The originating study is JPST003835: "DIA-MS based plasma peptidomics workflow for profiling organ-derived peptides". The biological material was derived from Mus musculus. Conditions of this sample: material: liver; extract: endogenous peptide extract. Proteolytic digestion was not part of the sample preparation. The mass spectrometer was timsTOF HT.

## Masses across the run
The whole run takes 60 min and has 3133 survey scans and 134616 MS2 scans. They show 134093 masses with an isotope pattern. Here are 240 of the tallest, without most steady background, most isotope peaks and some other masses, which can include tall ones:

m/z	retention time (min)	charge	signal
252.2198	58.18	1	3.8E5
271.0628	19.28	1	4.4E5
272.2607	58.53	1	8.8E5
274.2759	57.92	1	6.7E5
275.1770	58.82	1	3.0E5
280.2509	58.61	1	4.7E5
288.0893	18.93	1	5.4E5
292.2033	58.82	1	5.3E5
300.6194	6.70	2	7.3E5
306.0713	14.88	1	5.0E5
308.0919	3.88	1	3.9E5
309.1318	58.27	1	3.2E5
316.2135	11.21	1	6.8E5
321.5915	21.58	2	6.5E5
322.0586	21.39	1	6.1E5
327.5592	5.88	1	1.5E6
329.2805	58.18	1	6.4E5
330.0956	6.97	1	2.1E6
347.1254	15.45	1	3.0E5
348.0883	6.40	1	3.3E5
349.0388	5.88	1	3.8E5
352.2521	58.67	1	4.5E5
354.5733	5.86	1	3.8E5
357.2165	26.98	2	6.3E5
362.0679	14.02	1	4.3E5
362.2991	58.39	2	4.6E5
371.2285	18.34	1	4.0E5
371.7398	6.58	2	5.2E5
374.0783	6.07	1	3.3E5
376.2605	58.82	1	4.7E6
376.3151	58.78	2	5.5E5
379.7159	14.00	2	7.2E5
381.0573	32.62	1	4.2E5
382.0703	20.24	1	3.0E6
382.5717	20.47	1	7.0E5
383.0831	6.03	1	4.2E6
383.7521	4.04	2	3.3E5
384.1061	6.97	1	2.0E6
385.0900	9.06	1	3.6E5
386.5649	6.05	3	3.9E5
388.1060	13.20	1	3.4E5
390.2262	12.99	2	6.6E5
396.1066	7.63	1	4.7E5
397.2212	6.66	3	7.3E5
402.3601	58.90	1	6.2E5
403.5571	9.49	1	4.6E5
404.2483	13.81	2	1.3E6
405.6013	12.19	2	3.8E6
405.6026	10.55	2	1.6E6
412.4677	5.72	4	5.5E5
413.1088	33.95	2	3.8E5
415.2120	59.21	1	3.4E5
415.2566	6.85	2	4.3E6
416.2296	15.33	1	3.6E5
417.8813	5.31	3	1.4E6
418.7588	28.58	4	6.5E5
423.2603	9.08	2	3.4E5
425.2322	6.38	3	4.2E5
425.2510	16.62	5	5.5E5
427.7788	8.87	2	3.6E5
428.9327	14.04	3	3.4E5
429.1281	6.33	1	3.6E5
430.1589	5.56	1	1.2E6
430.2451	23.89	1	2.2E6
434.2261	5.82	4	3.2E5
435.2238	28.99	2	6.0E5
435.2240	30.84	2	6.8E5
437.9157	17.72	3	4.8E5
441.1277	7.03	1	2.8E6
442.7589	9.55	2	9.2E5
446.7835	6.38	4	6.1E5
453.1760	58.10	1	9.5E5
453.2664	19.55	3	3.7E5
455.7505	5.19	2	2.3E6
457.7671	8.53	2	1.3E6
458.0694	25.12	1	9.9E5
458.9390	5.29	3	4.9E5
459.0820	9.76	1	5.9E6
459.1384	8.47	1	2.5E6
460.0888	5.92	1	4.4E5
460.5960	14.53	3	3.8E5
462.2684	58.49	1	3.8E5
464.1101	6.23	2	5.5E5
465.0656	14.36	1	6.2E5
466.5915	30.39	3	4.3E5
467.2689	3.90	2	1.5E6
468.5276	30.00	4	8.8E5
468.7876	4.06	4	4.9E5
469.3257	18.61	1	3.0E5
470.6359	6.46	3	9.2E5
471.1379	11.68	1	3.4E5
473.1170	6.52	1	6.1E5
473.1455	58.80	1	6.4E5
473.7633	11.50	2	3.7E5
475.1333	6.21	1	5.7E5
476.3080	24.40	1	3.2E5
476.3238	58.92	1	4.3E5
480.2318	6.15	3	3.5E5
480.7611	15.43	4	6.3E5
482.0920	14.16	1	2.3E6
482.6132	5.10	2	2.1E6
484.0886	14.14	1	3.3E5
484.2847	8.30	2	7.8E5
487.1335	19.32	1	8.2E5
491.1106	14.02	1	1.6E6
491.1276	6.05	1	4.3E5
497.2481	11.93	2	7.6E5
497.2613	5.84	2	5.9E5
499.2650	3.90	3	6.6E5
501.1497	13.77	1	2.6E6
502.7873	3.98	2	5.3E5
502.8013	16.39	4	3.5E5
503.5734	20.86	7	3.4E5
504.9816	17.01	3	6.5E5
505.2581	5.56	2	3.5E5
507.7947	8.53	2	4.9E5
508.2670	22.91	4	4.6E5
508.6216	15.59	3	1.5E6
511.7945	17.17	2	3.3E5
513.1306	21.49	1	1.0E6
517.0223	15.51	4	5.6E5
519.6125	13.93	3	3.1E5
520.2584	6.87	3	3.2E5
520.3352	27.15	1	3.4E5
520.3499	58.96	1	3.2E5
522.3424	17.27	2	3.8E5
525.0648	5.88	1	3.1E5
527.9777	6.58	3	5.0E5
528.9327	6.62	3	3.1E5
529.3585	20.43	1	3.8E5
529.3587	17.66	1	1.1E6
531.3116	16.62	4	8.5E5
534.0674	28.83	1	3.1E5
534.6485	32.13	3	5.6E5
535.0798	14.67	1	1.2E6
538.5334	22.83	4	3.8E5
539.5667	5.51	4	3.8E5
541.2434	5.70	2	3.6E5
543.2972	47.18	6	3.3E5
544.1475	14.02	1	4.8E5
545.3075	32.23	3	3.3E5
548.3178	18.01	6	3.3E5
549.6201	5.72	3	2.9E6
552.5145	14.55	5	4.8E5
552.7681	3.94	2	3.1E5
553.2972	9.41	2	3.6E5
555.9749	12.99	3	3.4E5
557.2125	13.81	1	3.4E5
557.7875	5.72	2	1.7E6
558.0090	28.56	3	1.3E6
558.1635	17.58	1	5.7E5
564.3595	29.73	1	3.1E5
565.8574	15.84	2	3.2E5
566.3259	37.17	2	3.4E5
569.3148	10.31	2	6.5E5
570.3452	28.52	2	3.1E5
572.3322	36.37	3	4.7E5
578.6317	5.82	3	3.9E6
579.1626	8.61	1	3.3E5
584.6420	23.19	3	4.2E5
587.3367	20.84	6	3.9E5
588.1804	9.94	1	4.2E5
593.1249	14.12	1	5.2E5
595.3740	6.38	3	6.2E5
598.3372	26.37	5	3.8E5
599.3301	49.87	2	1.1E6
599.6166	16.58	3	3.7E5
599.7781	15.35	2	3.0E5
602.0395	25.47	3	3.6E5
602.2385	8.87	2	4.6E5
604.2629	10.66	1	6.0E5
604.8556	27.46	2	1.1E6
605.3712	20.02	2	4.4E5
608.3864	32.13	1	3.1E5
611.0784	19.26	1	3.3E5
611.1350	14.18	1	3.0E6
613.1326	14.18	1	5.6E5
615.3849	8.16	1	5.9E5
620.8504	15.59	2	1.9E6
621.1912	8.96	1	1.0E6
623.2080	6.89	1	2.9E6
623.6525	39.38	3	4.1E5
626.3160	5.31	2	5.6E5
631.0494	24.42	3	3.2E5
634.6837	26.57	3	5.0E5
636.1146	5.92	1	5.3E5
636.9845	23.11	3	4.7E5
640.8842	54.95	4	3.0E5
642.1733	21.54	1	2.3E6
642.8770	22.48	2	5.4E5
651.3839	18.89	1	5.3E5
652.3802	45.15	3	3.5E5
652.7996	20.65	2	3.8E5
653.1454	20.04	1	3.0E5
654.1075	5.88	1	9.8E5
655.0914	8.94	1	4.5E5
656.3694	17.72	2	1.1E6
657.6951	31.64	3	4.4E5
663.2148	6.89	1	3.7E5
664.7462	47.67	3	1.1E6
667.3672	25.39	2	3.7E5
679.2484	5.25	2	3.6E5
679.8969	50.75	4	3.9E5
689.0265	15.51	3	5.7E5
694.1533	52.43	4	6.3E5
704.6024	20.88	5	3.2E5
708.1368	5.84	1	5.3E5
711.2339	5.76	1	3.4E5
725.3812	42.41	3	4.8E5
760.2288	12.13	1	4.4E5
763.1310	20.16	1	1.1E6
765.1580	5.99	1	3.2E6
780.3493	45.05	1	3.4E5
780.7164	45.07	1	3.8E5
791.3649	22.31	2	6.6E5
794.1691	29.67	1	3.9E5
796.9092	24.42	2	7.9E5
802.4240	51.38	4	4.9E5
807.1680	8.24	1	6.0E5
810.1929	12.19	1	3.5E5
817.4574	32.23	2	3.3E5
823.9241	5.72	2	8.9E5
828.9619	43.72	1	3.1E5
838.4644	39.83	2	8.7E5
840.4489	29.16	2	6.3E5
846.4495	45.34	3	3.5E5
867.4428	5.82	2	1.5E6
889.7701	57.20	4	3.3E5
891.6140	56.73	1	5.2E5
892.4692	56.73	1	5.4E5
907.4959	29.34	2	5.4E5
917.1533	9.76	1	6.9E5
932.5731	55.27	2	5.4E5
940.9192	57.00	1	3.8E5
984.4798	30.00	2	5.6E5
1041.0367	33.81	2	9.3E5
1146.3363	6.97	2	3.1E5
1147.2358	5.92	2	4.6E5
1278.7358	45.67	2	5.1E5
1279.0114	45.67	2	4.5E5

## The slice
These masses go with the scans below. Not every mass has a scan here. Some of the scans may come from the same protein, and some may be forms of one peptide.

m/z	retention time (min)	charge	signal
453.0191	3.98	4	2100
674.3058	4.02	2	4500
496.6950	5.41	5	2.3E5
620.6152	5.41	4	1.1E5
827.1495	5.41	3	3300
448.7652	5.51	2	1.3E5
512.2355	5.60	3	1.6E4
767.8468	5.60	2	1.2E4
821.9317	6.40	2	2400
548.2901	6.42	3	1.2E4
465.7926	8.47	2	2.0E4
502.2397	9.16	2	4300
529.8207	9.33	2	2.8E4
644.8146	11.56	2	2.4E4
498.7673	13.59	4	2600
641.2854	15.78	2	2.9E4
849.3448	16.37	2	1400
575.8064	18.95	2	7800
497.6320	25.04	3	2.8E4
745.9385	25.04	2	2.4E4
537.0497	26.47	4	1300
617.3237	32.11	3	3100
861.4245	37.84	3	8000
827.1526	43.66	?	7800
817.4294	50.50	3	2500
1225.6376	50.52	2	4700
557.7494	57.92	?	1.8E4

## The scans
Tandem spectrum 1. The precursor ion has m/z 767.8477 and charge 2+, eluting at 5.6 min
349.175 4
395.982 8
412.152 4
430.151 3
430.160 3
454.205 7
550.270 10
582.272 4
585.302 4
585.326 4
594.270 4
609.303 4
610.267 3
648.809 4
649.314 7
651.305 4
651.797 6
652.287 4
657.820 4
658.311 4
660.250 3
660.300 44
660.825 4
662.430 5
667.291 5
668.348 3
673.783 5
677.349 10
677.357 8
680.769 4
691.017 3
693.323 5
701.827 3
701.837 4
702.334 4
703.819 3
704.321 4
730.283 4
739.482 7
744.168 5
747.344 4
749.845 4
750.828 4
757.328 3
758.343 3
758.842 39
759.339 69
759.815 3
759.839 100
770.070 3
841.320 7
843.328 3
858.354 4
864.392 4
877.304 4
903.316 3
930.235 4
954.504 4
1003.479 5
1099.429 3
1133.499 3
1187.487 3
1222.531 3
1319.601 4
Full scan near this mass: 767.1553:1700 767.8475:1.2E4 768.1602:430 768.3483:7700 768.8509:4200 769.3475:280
Assignments:
  349.175 y3
  677.349 y6
  1222.531 y11
  1319.601 y12
  660.300 y12²⁺
  703.819 y13²⁺
  858.354 b8
  657.820 b12²⁺
  1133.499 y10-H2O
  651.305 y12-H2O²⁺
  651.797 y12-NH3²⁺
  841.320 b8-NH3
  648.809 b12-H2O²⁺
  758.842 precursor-H2O²⁺
  759.339 precursor-NH3²⁺
  704.321 y13²⁺ iso1
  759.839 precursor-NH3²⁺ iso1
First choice: QSPASEEEKEAKSD [fairly confident, 90%]
Source protein: Non-histone chromosomal protein HMG-14 (Hmgn1, P18608)

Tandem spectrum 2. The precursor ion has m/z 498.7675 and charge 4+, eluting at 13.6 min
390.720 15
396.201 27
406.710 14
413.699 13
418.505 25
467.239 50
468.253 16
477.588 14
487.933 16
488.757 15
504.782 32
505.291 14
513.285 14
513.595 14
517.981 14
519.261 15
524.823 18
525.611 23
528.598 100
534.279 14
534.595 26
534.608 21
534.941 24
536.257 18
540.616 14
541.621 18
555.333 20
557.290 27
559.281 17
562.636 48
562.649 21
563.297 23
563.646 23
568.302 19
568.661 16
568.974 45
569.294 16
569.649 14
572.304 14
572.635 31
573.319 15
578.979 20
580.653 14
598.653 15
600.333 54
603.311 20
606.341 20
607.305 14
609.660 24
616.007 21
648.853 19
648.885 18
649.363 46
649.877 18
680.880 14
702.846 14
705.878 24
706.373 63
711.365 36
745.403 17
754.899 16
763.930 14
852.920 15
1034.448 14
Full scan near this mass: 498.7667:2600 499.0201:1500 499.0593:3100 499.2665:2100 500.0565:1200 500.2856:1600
Assignments:
  648.853 y11²⁺
  705.878 y12²⁺
  578.979 y15³⁺
  519.261 b9²⁺
  745.403 y13-H2O²⁺
  396.201 b3-H2O
  467.239 b4-H2O
  559.281 b10-NH3²⁺
First choice: EQRAPNGQRPVDRNLLE [leaning, 75%]
Source protein: Lysophosphatidic acid phosphatase type 6 (Acp6, Q8BP40), if the peptide is right

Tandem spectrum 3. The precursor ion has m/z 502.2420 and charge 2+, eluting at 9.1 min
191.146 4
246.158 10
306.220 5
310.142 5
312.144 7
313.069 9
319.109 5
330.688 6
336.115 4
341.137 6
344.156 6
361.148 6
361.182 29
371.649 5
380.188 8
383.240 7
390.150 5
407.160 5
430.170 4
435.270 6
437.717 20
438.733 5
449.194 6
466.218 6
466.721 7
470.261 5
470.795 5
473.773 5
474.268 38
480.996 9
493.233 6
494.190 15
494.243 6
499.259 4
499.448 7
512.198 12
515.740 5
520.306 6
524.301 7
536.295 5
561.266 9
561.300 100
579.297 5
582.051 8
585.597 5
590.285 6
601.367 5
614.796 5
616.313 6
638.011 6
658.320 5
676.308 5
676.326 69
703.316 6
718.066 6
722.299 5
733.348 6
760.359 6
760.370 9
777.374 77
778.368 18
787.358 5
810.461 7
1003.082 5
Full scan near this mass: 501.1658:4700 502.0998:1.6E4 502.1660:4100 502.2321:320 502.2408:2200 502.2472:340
Assignments:
  246.158 y2
  361.182 y3
  474.268 y4
  561.300 y5
  676.326 y6
  777.374 y7
  437.717 y8²⁺
  344.156 y3-NH3
  658.320 y6-H2O
  380.188 y7-H2O²⁺
  310.142 b3-H2O
  512.198 b5-H2O
  493.233 precursor-H2O²⁺
First choice: EPTDSLDAR [confident, 99%]
Source protein: Fibrinogen beta chain (Fgb, Q8K0E8)

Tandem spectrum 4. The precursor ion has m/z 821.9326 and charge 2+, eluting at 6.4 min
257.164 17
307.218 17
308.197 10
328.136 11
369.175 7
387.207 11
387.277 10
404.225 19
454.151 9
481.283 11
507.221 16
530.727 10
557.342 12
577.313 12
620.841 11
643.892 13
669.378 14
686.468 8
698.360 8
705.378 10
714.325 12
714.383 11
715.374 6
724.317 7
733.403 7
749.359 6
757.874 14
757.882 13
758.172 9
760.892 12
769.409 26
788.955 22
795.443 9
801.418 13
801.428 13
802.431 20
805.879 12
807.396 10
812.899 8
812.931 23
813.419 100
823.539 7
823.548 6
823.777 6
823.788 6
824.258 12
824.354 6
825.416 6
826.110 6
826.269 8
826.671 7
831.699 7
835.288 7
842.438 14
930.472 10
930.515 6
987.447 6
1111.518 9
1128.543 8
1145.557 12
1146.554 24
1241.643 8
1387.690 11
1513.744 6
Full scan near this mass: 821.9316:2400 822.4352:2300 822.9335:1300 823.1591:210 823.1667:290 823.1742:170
Assignments:
  404.225 y4
  801.418 y8
  1145.557 y11
  757.882 y14²⁺
  257.164 b2
  714.383 b6
  842.438 b7
  769.409 b14²⁺
  1128.543 y11-NH3
  481.283 b4-NH3
  825.416 b7-NH3
  760.892 b14-NH3²⁺
  812.931 precursor-H2O²⁺
  813.419 precursor-NH3²⁺
First choice: KQLQSEQPQTAAARS [confident, 99%]
Source protein: V-type proton ATPase subunit H (Atp6v1h, Q8BVE3)

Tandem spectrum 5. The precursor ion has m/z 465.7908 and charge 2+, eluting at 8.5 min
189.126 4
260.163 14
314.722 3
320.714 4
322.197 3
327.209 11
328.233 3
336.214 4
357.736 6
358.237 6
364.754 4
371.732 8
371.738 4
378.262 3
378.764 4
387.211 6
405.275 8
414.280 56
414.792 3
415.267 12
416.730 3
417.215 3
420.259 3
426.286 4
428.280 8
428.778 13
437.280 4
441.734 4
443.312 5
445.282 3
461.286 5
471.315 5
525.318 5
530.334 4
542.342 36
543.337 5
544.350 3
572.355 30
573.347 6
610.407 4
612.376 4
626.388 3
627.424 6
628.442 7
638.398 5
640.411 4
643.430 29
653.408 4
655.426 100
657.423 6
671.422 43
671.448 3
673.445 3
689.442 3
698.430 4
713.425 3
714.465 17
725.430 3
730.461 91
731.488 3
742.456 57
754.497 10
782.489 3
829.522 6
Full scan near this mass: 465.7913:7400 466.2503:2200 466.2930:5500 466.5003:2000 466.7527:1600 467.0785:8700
Assignments:
  189.126 y2
  260.163 y3
  643.430 y6
  730.461 y7
  829.522 y8
  415.267 y8²⁺
  572.355 b5
  671.422 b6
  336.214 b6²⁺
  742.456 b7
  371.732 b7²⁺
  428.280 b8²⁺
  626.388 y6-NH3
  713.425 y7-NH3
  653.408 b6-H2O
  327.209 b6-H2O²⁺
  725.430 b7-NH3
  714.465 a7
First choice: TVSRKVALG [confident, 99%]
Source protein: Collagen alpha-1(VI) chain (Col6a1, Q04857)

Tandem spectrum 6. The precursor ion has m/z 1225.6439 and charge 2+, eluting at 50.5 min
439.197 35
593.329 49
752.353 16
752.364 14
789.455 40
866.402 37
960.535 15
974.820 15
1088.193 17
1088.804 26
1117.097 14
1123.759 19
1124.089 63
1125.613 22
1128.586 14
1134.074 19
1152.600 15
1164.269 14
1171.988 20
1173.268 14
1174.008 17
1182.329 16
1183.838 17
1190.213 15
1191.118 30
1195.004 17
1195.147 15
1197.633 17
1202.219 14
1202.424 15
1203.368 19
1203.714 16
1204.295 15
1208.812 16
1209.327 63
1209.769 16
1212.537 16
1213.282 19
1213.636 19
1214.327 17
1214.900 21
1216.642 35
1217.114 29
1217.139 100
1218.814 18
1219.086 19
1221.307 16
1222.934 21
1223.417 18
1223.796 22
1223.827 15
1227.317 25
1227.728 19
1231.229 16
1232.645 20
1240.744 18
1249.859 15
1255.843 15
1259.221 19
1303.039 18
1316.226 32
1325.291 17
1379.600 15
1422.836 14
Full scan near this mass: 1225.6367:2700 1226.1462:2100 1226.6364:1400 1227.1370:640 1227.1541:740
Assignments:
  593.329 y5
  789.455 y7
  439.197 b3
  752.364 b6
  866.402 b7
  1124.089 b20²⁺
  1152.600 b21²⁺
  1216.642 precursor-H2O²⁺
  1217.114 precursor-NH3²⁺
First choice: QYFALENPGTIRVGDPVYLLGQ [fairly confident, 90%]
Source protein: Mitochondrial amidoxime-reducing component 1 (Mtarc1, Q9CW42)

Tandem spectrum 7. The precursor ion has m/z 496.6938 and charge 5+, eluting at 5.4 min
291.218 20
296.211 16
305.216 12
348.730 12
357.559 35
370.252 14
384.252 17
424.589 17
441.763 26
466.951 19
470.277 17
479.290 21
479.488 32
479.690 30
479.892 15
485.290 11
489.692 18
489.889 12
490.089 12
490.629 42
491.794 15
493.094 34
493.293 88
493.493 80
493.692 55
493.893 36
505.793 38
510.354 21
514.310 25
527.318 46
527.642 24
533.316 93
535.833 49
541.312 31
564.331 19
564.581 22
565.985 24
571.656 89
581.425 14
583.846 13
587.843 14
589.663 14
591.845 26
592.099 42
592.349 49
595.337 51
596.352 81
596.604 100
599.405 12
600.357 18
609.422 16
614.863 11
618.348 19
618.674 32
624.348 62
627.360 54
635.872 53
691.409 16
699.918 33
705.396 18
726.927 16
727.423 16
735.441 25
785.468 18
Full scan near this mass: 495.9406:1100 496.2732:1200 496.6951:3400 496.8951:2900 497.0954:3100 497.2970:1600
Assignments:
  535.833 y9²⁺
  357.559 y9³⁺
  600.357 y10²⁺
  635.872 y11²⁺
  699.918 y12²⁺
  466.951 y12³⁺
  735.441 y13²⁺
  490.629 y13³⁺
  514.310 y14³⁺
  533.316 y15³⁺
  571.656 y16³⁺
  595.337 y17³⁺
  624.348 y18³⁺
  510.354 b4
  609.422 b5
  305.216 b5²⁺
  348.730 b6²⁺
  384.252 b7²⁺
  441.763 b8²⁺
  470.277 b9²⁺
  505.793 b10²⁺
  541.312 b11²⁺
  705.396 b14²⁺
  527.318 y9-NH3²⁺
  591.845 y10-NH3²⁺
  627.360 y11-NH3²⁺
  691.409 y12-NH3²⁺
  726.927 y13-NH3²⁺
  296.211 b5-H2O²⁺
  596.352 b12-H2O²⁺
  581.425 a5
  493.094 precursor-H2O⁵⁺
  493.293 precursor-NH3⁵⁺
  493.493 precursor-NH3⁵⁺ iso1
  493.692 precursor-NH3⁵⁺ iso2
  493.893 precursor-NH3⁵⁺ iso3
  727.423 y13-NH3²⁺ iso1
First choice: PKRKVSADGAAKAEPKRRSARLS [confident, 99%]
Source protein: Non-histone chromosomal protein HMG-14 (Hmgn1, P18608)

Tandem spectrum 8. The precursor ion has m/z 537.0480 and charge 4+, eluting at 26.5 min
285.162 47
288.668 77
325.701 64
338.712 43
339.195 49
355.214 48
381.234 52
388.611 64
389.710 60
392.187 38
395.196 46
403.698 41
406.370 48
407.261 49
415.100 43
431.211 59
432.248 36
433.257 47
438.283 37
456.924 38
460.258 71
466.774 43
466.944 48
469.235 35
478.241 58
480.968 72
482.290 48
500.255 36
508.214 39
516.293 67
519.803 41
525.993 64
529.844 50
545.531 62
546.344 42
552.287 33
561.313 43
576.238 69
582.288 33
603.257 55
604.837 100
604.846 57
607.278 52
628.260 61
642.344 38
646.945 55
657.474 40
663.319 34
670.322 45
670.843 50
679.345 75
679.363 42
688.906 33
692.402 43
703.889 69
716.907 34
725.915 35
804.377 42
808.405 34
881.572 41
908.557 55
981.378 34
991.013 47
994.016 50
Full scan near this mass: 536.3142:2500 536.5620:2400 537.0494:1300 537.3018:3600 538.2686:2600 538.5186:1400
Assignments:
  432.248 y3
  692.402 y5
  482.290 y8²⁺
  561.313 y10²⁺
  604.837 y11²⁺
  469.235 b4
  670.843 b13²⁺
  716.907 y13-NH3²⁺
  679.345 b6-NH3
  460.258 b8-H2O²⁺
First choice: QPKDQVQISTGSALFIEKR [fairly confident, 90%]
Source protein: Serine protease inhibitor A3N (Serpina3n, Q91WP6)

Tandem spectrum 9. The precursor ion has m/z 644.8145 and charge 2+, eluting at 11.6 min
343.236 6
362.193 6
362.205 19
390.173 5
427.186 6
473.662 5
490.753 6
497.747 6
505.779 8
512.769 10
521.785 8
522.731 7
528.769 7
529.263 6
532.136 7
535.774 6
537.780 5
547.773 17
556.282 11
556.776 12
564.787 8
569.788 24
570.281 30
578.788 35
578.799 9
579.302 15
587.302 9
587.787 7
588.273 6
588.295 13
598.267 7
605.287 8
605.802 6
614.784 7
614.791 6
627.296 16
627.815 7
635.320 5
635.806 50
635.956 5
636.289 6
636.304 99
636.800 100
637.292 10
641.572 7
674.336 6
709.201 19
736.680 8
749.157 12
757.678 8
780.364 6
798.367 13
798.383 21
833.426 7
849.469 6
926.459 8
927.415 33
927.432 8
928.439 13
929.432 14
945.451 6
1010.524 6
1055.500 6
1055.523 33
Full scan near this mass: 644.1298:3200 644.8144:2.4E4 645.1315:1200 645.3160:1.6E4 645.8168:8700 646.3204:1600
Assignments:
  362.205 y3
  1010.524 y8
  587.302 y9²⁺
  598.267 b4
  798.383 b6
  927.432 b7
  1055.523 b8
  578.788 b9²⁺
  674.336 y6-NH3
  780.364 b6-H2O
  569.788 b9-H2O²⁺
  570.281 b9-NH3²⁺
  635.806 precursor-H2O²⁺
  636.304 precursor-NH3²⁺
  636.800 precursor-NH3²⁺ iso1
First choice: DYYRSLEKTN [confident, 99%]
Source protein: Bifunctional 3'-phosphoadenosine 5'-phosphosulfate synthase 2 (Papss2, O88428)

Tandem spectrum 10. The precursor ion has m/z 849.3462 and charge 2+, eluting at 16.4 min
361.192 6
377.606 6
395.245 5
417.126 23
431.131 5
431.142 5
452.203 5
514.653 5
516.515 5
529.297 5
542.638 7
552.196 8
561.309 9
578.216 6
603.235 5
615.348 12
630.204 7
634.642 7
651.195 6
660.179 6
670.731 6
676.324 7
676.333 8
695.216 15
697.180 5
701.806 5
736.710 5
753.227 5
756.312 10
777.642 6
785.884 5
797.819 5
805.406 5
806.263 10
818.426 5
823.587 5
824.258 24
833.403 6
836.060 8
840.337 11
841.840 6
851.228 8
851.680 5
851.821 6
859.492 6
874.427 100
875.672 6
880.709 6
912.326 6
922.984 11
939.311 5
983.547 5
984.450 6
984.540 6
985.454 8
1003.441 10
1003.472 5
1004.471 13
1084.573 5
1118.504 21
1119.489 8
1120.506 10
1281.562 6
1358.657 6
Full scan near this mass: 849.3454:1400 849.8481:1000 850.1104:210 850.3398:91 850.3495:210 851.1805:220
Assignments:
  676.324 y6
  874.427 y8
  1003.472 y9
  1118.504 y10
  1281.562 y11
  756.312 y13²⁺
  417.126 b4
  695.216 b6
  824.258 b7
  985.454 y9-H2O
  840.337 precursor-H2O²⁺
First choice: ADDDYDEPTDSLDAR [confident, 99%]
Source protein: Fibrinogen beta chain (Fgb, Q8K0E8)

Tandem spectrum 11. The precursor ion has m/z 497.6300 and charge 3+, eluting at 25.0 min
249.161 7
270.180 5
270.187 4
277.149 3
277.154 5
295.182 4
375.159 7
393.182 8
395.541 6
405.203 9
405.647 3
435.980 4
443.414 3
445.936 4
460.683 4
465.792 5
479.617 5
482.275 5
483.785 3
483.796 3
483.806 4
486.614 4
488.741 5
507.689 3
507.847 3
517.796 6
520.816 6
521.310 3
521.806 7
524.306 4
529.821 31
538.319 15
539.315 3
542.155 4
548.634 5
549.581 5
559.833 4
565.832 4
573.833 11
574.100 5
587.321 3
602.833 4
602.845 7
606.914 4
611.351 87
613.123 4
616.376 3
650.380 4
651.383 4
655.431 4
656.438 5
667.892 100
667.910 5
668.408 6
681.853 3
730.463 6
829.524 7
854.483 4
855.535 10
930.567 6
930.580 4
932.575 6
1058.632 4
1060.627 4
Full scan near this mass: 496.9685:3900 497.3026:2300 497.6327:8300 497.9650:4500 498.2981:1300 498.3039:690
Assignments:
  730.463 y7
  829.524 y8
  930.567 y9
  465.792 y9²⁺
  1058.632 y10
  529.821 y10²⁺
  611.351 y11²⁺
  667.892 y12²⁺
  270.180 b3
  520.816 y10-H2O²⁺
  521.310 y10-NH3²⁺
  602.833 y11-NH3²⁺
  249.161 internal-LY-CO
  277.154 internal-LY
First choice: GVLYQTVSRKVALG [fairly confident, 90%]
Source protein: Collagen alpha-1(VI) chain (Col6a1, Q04857)

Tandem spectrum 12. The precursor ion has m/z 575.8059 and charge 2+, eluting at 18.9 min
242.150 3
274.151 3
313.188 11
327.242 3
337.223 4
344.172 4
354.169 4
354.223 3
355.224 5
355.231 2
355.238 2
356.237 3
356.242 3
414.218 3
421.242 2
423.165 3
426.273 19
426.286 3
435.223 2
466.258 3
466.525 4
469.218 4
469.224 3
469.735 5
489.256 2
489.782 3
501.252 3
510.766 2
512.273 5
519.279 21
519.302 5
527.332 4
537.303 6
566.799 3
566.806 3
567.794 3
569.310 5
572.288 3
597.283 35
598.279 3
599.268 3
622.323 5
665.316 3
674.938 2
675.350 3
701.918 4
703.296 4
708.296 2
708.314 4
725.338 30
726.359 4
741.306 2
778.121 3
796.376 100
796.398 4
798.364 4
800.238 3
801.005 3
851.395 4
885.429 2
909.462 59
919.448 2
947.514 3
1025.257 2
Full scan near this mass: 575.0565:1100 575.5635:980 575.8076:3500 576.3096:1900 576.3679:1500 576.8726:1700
Assignments:
  469.224 y3
  597.283 y5
  725.338 y6
  796.376 y7
  909.462 y8
  519.279 y9²⁺
  242.150 b2
  355.231 b3
  426.273 b4
  708.314 y6-NH3
  510.766 y9-NH3²⁺
  337.223 b3-H2O
  537.303 b5-NH3
  796.398 b8-NH3
  327.242 a3
  566.799 precursor-H2O²⁺
  313.188 internal-IAQ
First choice: [Acetyl]-AKIAQGAMYR [confident, 99%]
Source protein: Annexin A6 (Anxa6, P14824)

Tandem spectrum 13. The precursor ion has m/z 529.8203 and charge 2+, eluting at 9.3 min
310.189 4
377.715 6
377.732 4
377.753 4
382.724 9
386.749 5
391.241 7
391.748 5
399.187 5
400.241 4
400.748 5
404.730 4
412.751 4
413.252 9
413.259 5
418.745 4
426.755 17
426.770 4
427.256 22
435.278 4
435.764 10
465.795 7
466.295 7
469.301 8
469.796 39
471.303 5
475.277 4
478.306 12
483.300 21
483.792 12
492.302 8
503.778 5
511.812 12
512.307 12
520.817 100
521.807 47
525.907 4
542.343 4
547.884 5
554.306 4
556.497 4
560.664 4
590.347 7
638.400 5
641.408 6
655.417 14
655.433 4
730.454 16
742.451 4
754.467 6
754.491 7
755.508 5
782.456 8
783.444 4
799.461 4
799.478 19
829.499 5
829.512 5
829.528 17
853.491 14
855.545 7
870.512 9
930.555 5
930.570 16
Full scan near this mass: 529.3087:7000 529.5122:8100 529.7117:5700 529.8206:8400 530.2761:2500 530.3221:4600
Against scan 5, the neutral mass is about 128.06 Da heavier. Recurring here: scan 5's y7 and y8. Shifted by that mass, divided by the ion's charge: scan 5's b6 to 799.478 (b7 here), b6²⁺ to 400.241 (b7²⁺ here), b7 to 870.512 (b8 here), b7²⁺ to 435.764 (b8²⁺ here), b8²⁺ to 492.302 (b9²⁺ here).
Assignments:
  730.454 y7
  829.528 y8
  930.570 y9
  465.795 y9²⁺
  799.478 b7
  400.241 b7²⁺
  870.512 b8
  435.764 b8²⁺
  492.302 b9²⁺
  399.187 b4-NH3
  554.306 b5-H2O
  782.456 b7-NH3
  391.241 b7-H2O²⁺
  853.491 b8-NH3
  426.755 b8-H2O²⁺
  483.300 b9-H2O²⁺
  483.792 b9-NH3²⁺
  520.817 precursor-H2O²⁺
  471.303 internal-VSRK
  466.295 y9²⁺ iso1
First choice: QTVSRKVALG [confident, 99%]
Source protein: Collagen alpha-1(VI) chain (Col6a1, Q04857)

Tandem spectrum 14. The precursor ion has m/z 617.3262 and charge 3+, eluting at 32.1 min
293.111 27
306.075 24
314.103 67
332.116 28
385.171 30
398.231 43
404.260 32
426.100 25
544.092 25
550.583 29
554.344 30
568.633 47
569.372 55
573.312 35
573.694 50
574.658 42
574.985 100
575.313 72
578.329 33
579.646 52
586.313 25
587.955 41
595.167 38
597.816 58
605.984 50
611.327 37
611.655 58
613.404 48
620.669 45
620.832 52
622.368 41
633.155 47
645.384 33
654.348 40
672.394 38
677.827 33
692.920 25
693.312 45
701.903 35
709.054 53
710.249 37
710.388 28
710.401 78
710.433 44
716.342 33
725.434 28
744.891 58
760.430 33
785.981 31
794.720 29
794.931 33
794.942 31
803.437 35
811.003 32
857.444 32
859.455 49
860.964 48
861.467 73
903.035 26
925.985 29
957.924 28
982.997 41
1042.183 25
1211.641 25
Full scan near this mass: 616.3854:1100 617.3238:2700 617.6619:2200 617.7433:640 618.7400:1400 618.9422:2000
Assignments:
  710.401 y12²⁺
  803.437 y14²⁺
  860.964 y15²⁺
  701.903 b12²⁺
  794.942 b14²⁺
  859.455 b15²⁺
  314.103 b3-H2O
  611.327 precursor-H2O³⁺
  611.655 precursor-NH3³⁺
  861.467 y15²⁺ iso1
First choice: [Acetyl]-SDSVILRSVKKFGEEN [leaning, 80%]
Source protein: Bile salt export pump (Abcb11, Q9QY30), if the peptide is right

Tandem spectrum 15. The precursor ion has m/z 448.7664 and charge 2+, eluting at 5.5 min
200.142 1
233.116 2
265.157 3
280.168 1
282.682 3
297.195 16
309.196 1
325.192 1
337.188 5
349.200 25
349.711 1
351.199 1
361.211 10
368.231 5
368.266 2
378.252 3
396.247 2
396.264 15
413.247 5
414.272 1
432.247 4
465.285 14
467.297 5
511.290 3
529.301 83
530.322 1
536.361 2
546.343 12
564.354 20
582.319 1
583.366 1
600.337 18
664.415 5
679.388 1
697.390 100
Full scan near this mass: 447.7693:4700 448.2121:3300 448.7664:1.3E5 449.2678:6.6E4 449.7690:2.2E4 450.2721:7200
Assignments:
  233.116 y2
  361.211 y3
  432.247 y4
  529.301 y5
  265.157 y5²⁺
  600.337 y6
  697.390 y7
  349.200 y7²⁺
  413.247 y8²⁺
  200.142 b2
  297.195 b3
  368.231 b4
  465.285 b5
  664.415 b7
  511.290 y5-H2O
  679.388 y7-H2O
  280.168 b3-NH3
  351.199 b4-NH3
  337.188 internal-PAPA
  396.264 internal-PAKV
  564.354 internal-PAPAKV
First choice: AKPAPAKVD [confident, 99%]
Source protein: Non-histone chromosomal protein HMG-14 (Hmgn1, P18608)

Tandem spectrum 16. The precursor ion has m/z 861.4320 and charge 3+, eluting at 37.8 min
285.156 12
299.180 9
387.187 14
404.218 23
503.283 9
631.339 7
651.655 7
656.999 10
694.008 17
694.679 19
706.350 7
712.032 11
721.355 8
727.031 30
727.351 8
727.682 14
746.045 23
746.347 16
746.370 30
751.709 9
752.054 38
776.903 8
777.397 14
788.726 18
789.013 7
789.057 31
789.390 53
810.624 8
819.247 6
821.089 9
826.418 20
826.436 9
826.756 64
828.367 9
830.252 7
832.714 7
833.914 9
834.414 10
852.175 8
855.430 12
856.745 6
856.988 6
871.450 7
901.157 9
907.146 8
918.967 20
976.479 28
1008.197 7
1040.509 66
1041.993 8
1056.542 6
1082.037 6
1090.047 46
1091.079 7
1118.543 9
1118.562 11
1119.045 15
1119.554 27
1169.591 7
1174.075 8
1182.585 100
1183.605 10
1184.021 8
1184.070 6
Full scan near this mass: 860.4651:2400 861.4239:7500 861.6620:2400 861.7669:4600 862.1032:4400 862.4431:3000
Assignments:
  404.218 y4
  503.283 y5
  631.339 y6
  746.370 y7
  833.914 b15²⁺
  918.967 b17²⁺
  976.479 b18²⁺
  1040.509 b19²⁺
  1090.047 b20²⁺
  1118.562 b21²⁺
  1182.585 b22²⁺
  387.187 y4-NH3
  1174.075 b22-NH3²⁺
  855.430 precursor-H2O³⁺
  285.156 internal-QVG
  834.414 b15²⁺ iso1
First choice: GVYRGLSPLDNHELDGLDQVGQIS [fairly confident, 90%]
Source protein: Liprin-beta-2 (Ppfibp2, O35711)

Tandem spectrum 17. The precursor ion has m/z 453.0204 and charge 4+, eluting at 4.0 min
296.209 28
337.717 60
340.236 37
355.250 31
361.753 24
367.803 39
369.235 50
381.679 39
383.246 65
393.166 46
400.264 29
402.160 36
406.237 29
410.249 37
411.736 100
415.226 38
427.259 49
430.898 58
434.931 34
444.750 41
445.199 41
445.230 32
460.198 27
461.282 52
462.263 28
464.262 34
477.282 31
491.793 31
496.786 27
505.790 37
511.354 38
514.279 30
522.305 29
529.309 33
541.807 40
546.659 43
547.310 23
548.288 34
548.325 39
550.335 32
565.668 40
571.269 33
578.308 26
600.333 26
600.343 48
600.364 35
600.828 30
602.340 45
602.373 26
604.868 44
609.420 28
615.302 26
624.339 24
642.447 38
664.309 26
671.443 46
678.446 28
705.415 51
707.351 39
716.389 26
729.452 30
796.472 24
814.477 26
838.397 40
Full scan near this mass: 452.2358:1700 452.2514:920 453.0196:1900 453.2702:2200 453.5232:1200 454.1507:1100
Assignments:
  400.264 y3
  529.309 y4
  600.343 y5
  600.828 y12²⁺
  609.420 b5
  505.790 b10²⁺
  383.246 y3-NH3
  548.288 y11-H2O²⁺
  296.209 b5-H2O²⁺
  678.446 b6-H2O
  496.786 b10-H2O²⁺
First choice: PKRKVSADGAAKAEPKR [fairly confident, 90%]
Source protein: Non-histone chromosomal protein HMG-14 (Hmgn1, P18608)

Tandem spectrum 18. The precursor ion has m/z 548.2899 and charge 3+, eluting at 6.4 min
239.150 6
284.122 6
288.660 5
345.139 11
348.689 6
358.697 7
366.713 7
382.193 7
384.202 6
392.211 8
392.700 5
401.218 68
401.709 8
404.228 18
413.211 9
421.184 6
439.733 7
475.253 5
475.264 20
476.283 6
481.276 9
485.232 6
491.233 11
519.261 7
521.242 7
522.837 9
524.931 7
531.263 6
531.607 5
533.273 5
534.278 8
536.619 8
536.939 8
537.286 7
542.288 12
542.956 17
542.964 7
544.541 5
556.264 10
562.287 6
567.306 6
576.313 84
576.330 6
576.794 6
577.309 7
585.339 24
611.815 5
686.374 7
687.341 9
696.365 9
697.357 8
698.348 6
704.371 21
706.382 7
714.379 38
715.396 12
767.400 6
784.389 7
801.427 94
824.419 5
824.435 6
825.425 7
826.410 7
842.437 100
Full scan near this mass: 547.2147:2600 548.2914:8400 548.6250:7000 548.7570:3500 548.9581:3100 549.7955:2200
The same neutral mass as scan 4, at another charge and at about the same time. Shared peaks include that scan's b6, b7, y4 and y8.
Assignments:
  404.228 y4
  475.264 y5
  576.313 y6
  288.660 y6²⁺
  704.371 y7
  801.427 y8
  401.218 y8²⁺
  585.339 b5
  714.379 b6
  842.437 b7
  534.278 b9²⁺
  687.341 y7-NH3
  392.211 y8-H2O²⁺
  392.700 y8-NH3²⁺
  239.150 b2-H2O
  481.276 b4-NH3
  696.365 b6-H2O
  697.357 b6-NH3
  348.689 b6-H2O²⁺
  413.211 b7-NH3²⁺
  611.815 b11-NH3²⁺
  542.288 precursor-H2O³⁺
First choice: KQLQSEQPQTAAARS [confident, 99%]
Source protein: V-type proton ATPase subunit H (Atp6v1h, Q8BVE3)

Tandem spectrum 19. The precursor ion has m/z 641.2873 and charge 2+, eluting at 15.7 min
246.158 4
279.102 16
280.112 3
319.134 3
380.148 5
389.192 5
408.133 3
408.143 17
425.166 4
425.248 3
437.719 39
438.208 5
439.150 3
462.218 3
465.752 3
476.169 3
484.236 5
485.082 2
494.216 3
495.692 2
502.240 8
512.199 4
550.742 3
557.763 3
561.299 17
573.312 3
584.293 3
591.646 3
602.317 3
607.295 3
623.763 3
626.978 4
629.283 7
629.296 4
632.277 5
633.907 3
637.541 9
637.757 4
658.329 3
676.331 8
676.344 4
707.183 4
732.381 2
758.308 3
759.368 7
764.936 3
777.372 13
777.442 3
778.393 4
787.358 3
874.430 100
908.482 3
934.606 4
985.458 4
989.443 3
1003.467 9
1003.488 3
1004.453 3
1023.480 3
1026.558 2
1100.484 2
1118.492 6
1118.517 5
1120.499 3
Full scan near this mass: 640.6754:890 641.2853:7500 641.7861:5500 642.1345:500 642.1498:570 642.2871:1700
Relative to scan 3, the neutral mass is about 278.09 Da heavier. Recurring here: scan 3's y2, y5, y6, y7 and y8²⁺.
Assignments:
  246.158 y2
  561.299 y5
  676.331 y6
  777.372 y7
  389.192 y7²⁺
  874.430 y8
  437.719 y8²⁺
  1003.467 y9
  502.240 y9²⁺
  1118.492 y10
  279.102 b2
  408.143 b3
  759.368 y7-H2O
  985.458 y9-H2O
  1100.484 y10-H2O
  550.742 y10-H2O²⁺
  380.148 a3
  632.277 precursor-H2O²⁺
  629.283 internal-PTDSLD
First choice: YDEPTDSLDAR [confident, 99%]
Source protein: Fibrinogen beta chain (Fgb, Q8K0E8)

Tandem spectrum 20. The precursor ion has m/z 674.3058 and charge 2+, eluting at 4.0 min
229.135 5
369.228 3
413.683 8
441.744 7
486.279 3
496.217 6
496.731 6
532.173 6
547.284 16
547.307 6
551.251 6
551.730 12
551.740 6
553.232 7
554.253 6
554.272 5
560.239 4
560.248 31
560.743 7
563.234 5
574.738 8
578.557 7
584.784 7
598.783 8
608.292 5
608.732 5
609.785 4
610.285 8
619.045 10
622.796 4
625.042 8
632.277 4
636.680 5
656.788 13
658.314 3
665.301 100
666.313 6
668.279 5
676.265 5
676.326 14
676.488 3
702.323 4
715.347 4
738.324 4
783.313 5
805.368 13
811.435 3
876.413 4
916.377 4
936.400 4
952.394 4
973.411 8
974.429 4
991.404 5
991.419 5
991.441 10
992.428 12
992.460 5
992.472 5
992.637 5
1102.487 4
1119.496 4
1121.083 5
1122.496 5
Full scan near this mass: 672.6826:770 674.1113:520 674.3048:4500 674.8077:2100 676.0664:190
Assignments:
  547.284 y4
  676.326 y5
  805.368 y6
  991.441 y8
  496.217 y8²⁺
  1119.496 y9
  560.248 y9²⁺
  609.785 y10²⁺
  658.314 y5-H2O
  973.411 y8-H2O
  551.251 y9-H2O²⁺
  551.740 y9-NH3²⁺
  783.313 b7-H2O
  598.783 b10-H2O²⁺
  665.301 precursor-H2O²⁺
First choice: EVQGEEEKRED [confident, 99%]
Source protein: Peroxisomal membrane protein PEX14 (Pex14, Q9R0A0)

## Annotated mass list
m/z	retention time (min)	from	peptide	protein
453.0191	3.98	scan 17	PKRKVSADGAAKAEPKR	Hmgn1
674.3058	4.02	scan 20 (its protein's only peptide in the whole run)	EVQGEEEKRED	Pex14 (rests on one peptide)
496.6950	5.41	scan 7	PKRKVSADGAAKAEPKRRSARLS	Hmgn1
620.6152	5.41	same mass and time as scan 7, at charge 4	PKRKVSADGAAKAEPKRRSARLS	Hmgn1
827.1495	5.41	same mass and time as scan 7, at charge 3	PKRKVSADGAAKAEPKRRSARLS	Hmgn1
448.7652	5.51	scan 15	AKPAPAKVD	Hmgn1
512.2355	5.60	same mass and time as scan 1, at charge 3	QSPASEEEKEAKSD	Hmgn1
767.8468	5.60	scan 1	QSPASEEEKEAKSD	Hmgn1
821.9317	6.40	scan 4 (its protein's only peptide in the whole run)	KQLQSEQPQTAAARS	Atp6v1h (rests on one peptide)
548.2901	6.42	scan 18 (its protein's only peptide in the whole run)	KQLQSEQPQTAAARS	Atp6v1h (rests on one peptide)
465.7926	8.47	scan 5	TVSRKVALG	Col6a1
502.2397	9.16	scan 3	EPTDSLDAR	Fgb
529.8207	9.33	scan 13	QTVSRKVALG	Col6a1
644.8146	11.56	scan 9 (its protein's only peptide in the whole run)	DYYRSLEKTN	Papss2 (rests on one peptide)
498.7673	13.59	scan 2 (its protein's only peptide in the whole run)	EQRAPNGQRPVDRNLLE (uncertain)	Acp6, if the peptide is right (rests on one peptide)
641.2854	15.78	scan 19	YDEPTDSLDAR	Fgb
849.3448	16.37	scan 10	ADDDYDEPTDSLDAR	Fgb
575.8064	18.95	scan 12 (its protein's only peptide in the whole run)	[Acetyl]-AKIAQGAMYR	Anxa6 (rests on one peptide)
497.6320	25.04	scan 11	GVLYQTVSRKVALG	Col6a1
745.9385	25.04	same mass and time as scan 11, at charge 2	GVLYQTVSRKVALG	Col6a1
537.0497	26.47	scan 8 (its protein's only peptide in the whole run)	QPKDQVQISTGSALFIEKR	Serpina3n (rests on one peptide)
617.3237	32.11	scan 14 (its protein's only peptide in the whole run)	[Acetyl]-SDSVILRSVKKFGEEN (uncertain)	Abcb11, if the peptide is right (rests on one peptide)
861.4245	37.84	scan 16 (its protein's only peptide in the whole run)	GVYRGLSPLDNHELDGLDQVGQIS	Ppfibp2 (rests on one peptide)
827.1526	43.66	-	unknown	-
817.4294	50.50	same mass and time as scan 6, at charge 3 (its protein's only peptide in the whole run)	QYFALENPGTIRVGDPVYLLGQ	Mtarc1 (rests on one peptide)
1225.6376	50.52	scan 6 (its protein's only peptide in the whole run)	QYFALENPGTIRVGDPVYLLGQ	Mtarc1 (rests on one peptide)
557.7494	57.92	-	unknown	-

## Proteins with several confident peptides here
- Scans 1, 7, 15 and 17: 4 peptides of Non-histone chromosomal protein HMG-14 (Hmgn1, P18608). These scans cover residues 2-33 and 83-96 of its 96 residues.
- Scans 3, 10 and 19: 3 peptides of Fibrinogen beta chain (Fgb, Q8K0E8). These scans cover residues 20-34 of its 481 residues.
- Scans 5, 11 and 13: 3 peptides of Collagen alpha-1(VI) chain (Col6a1, Q04857). These scans cover residues 1012-1025 of its 1025 residues.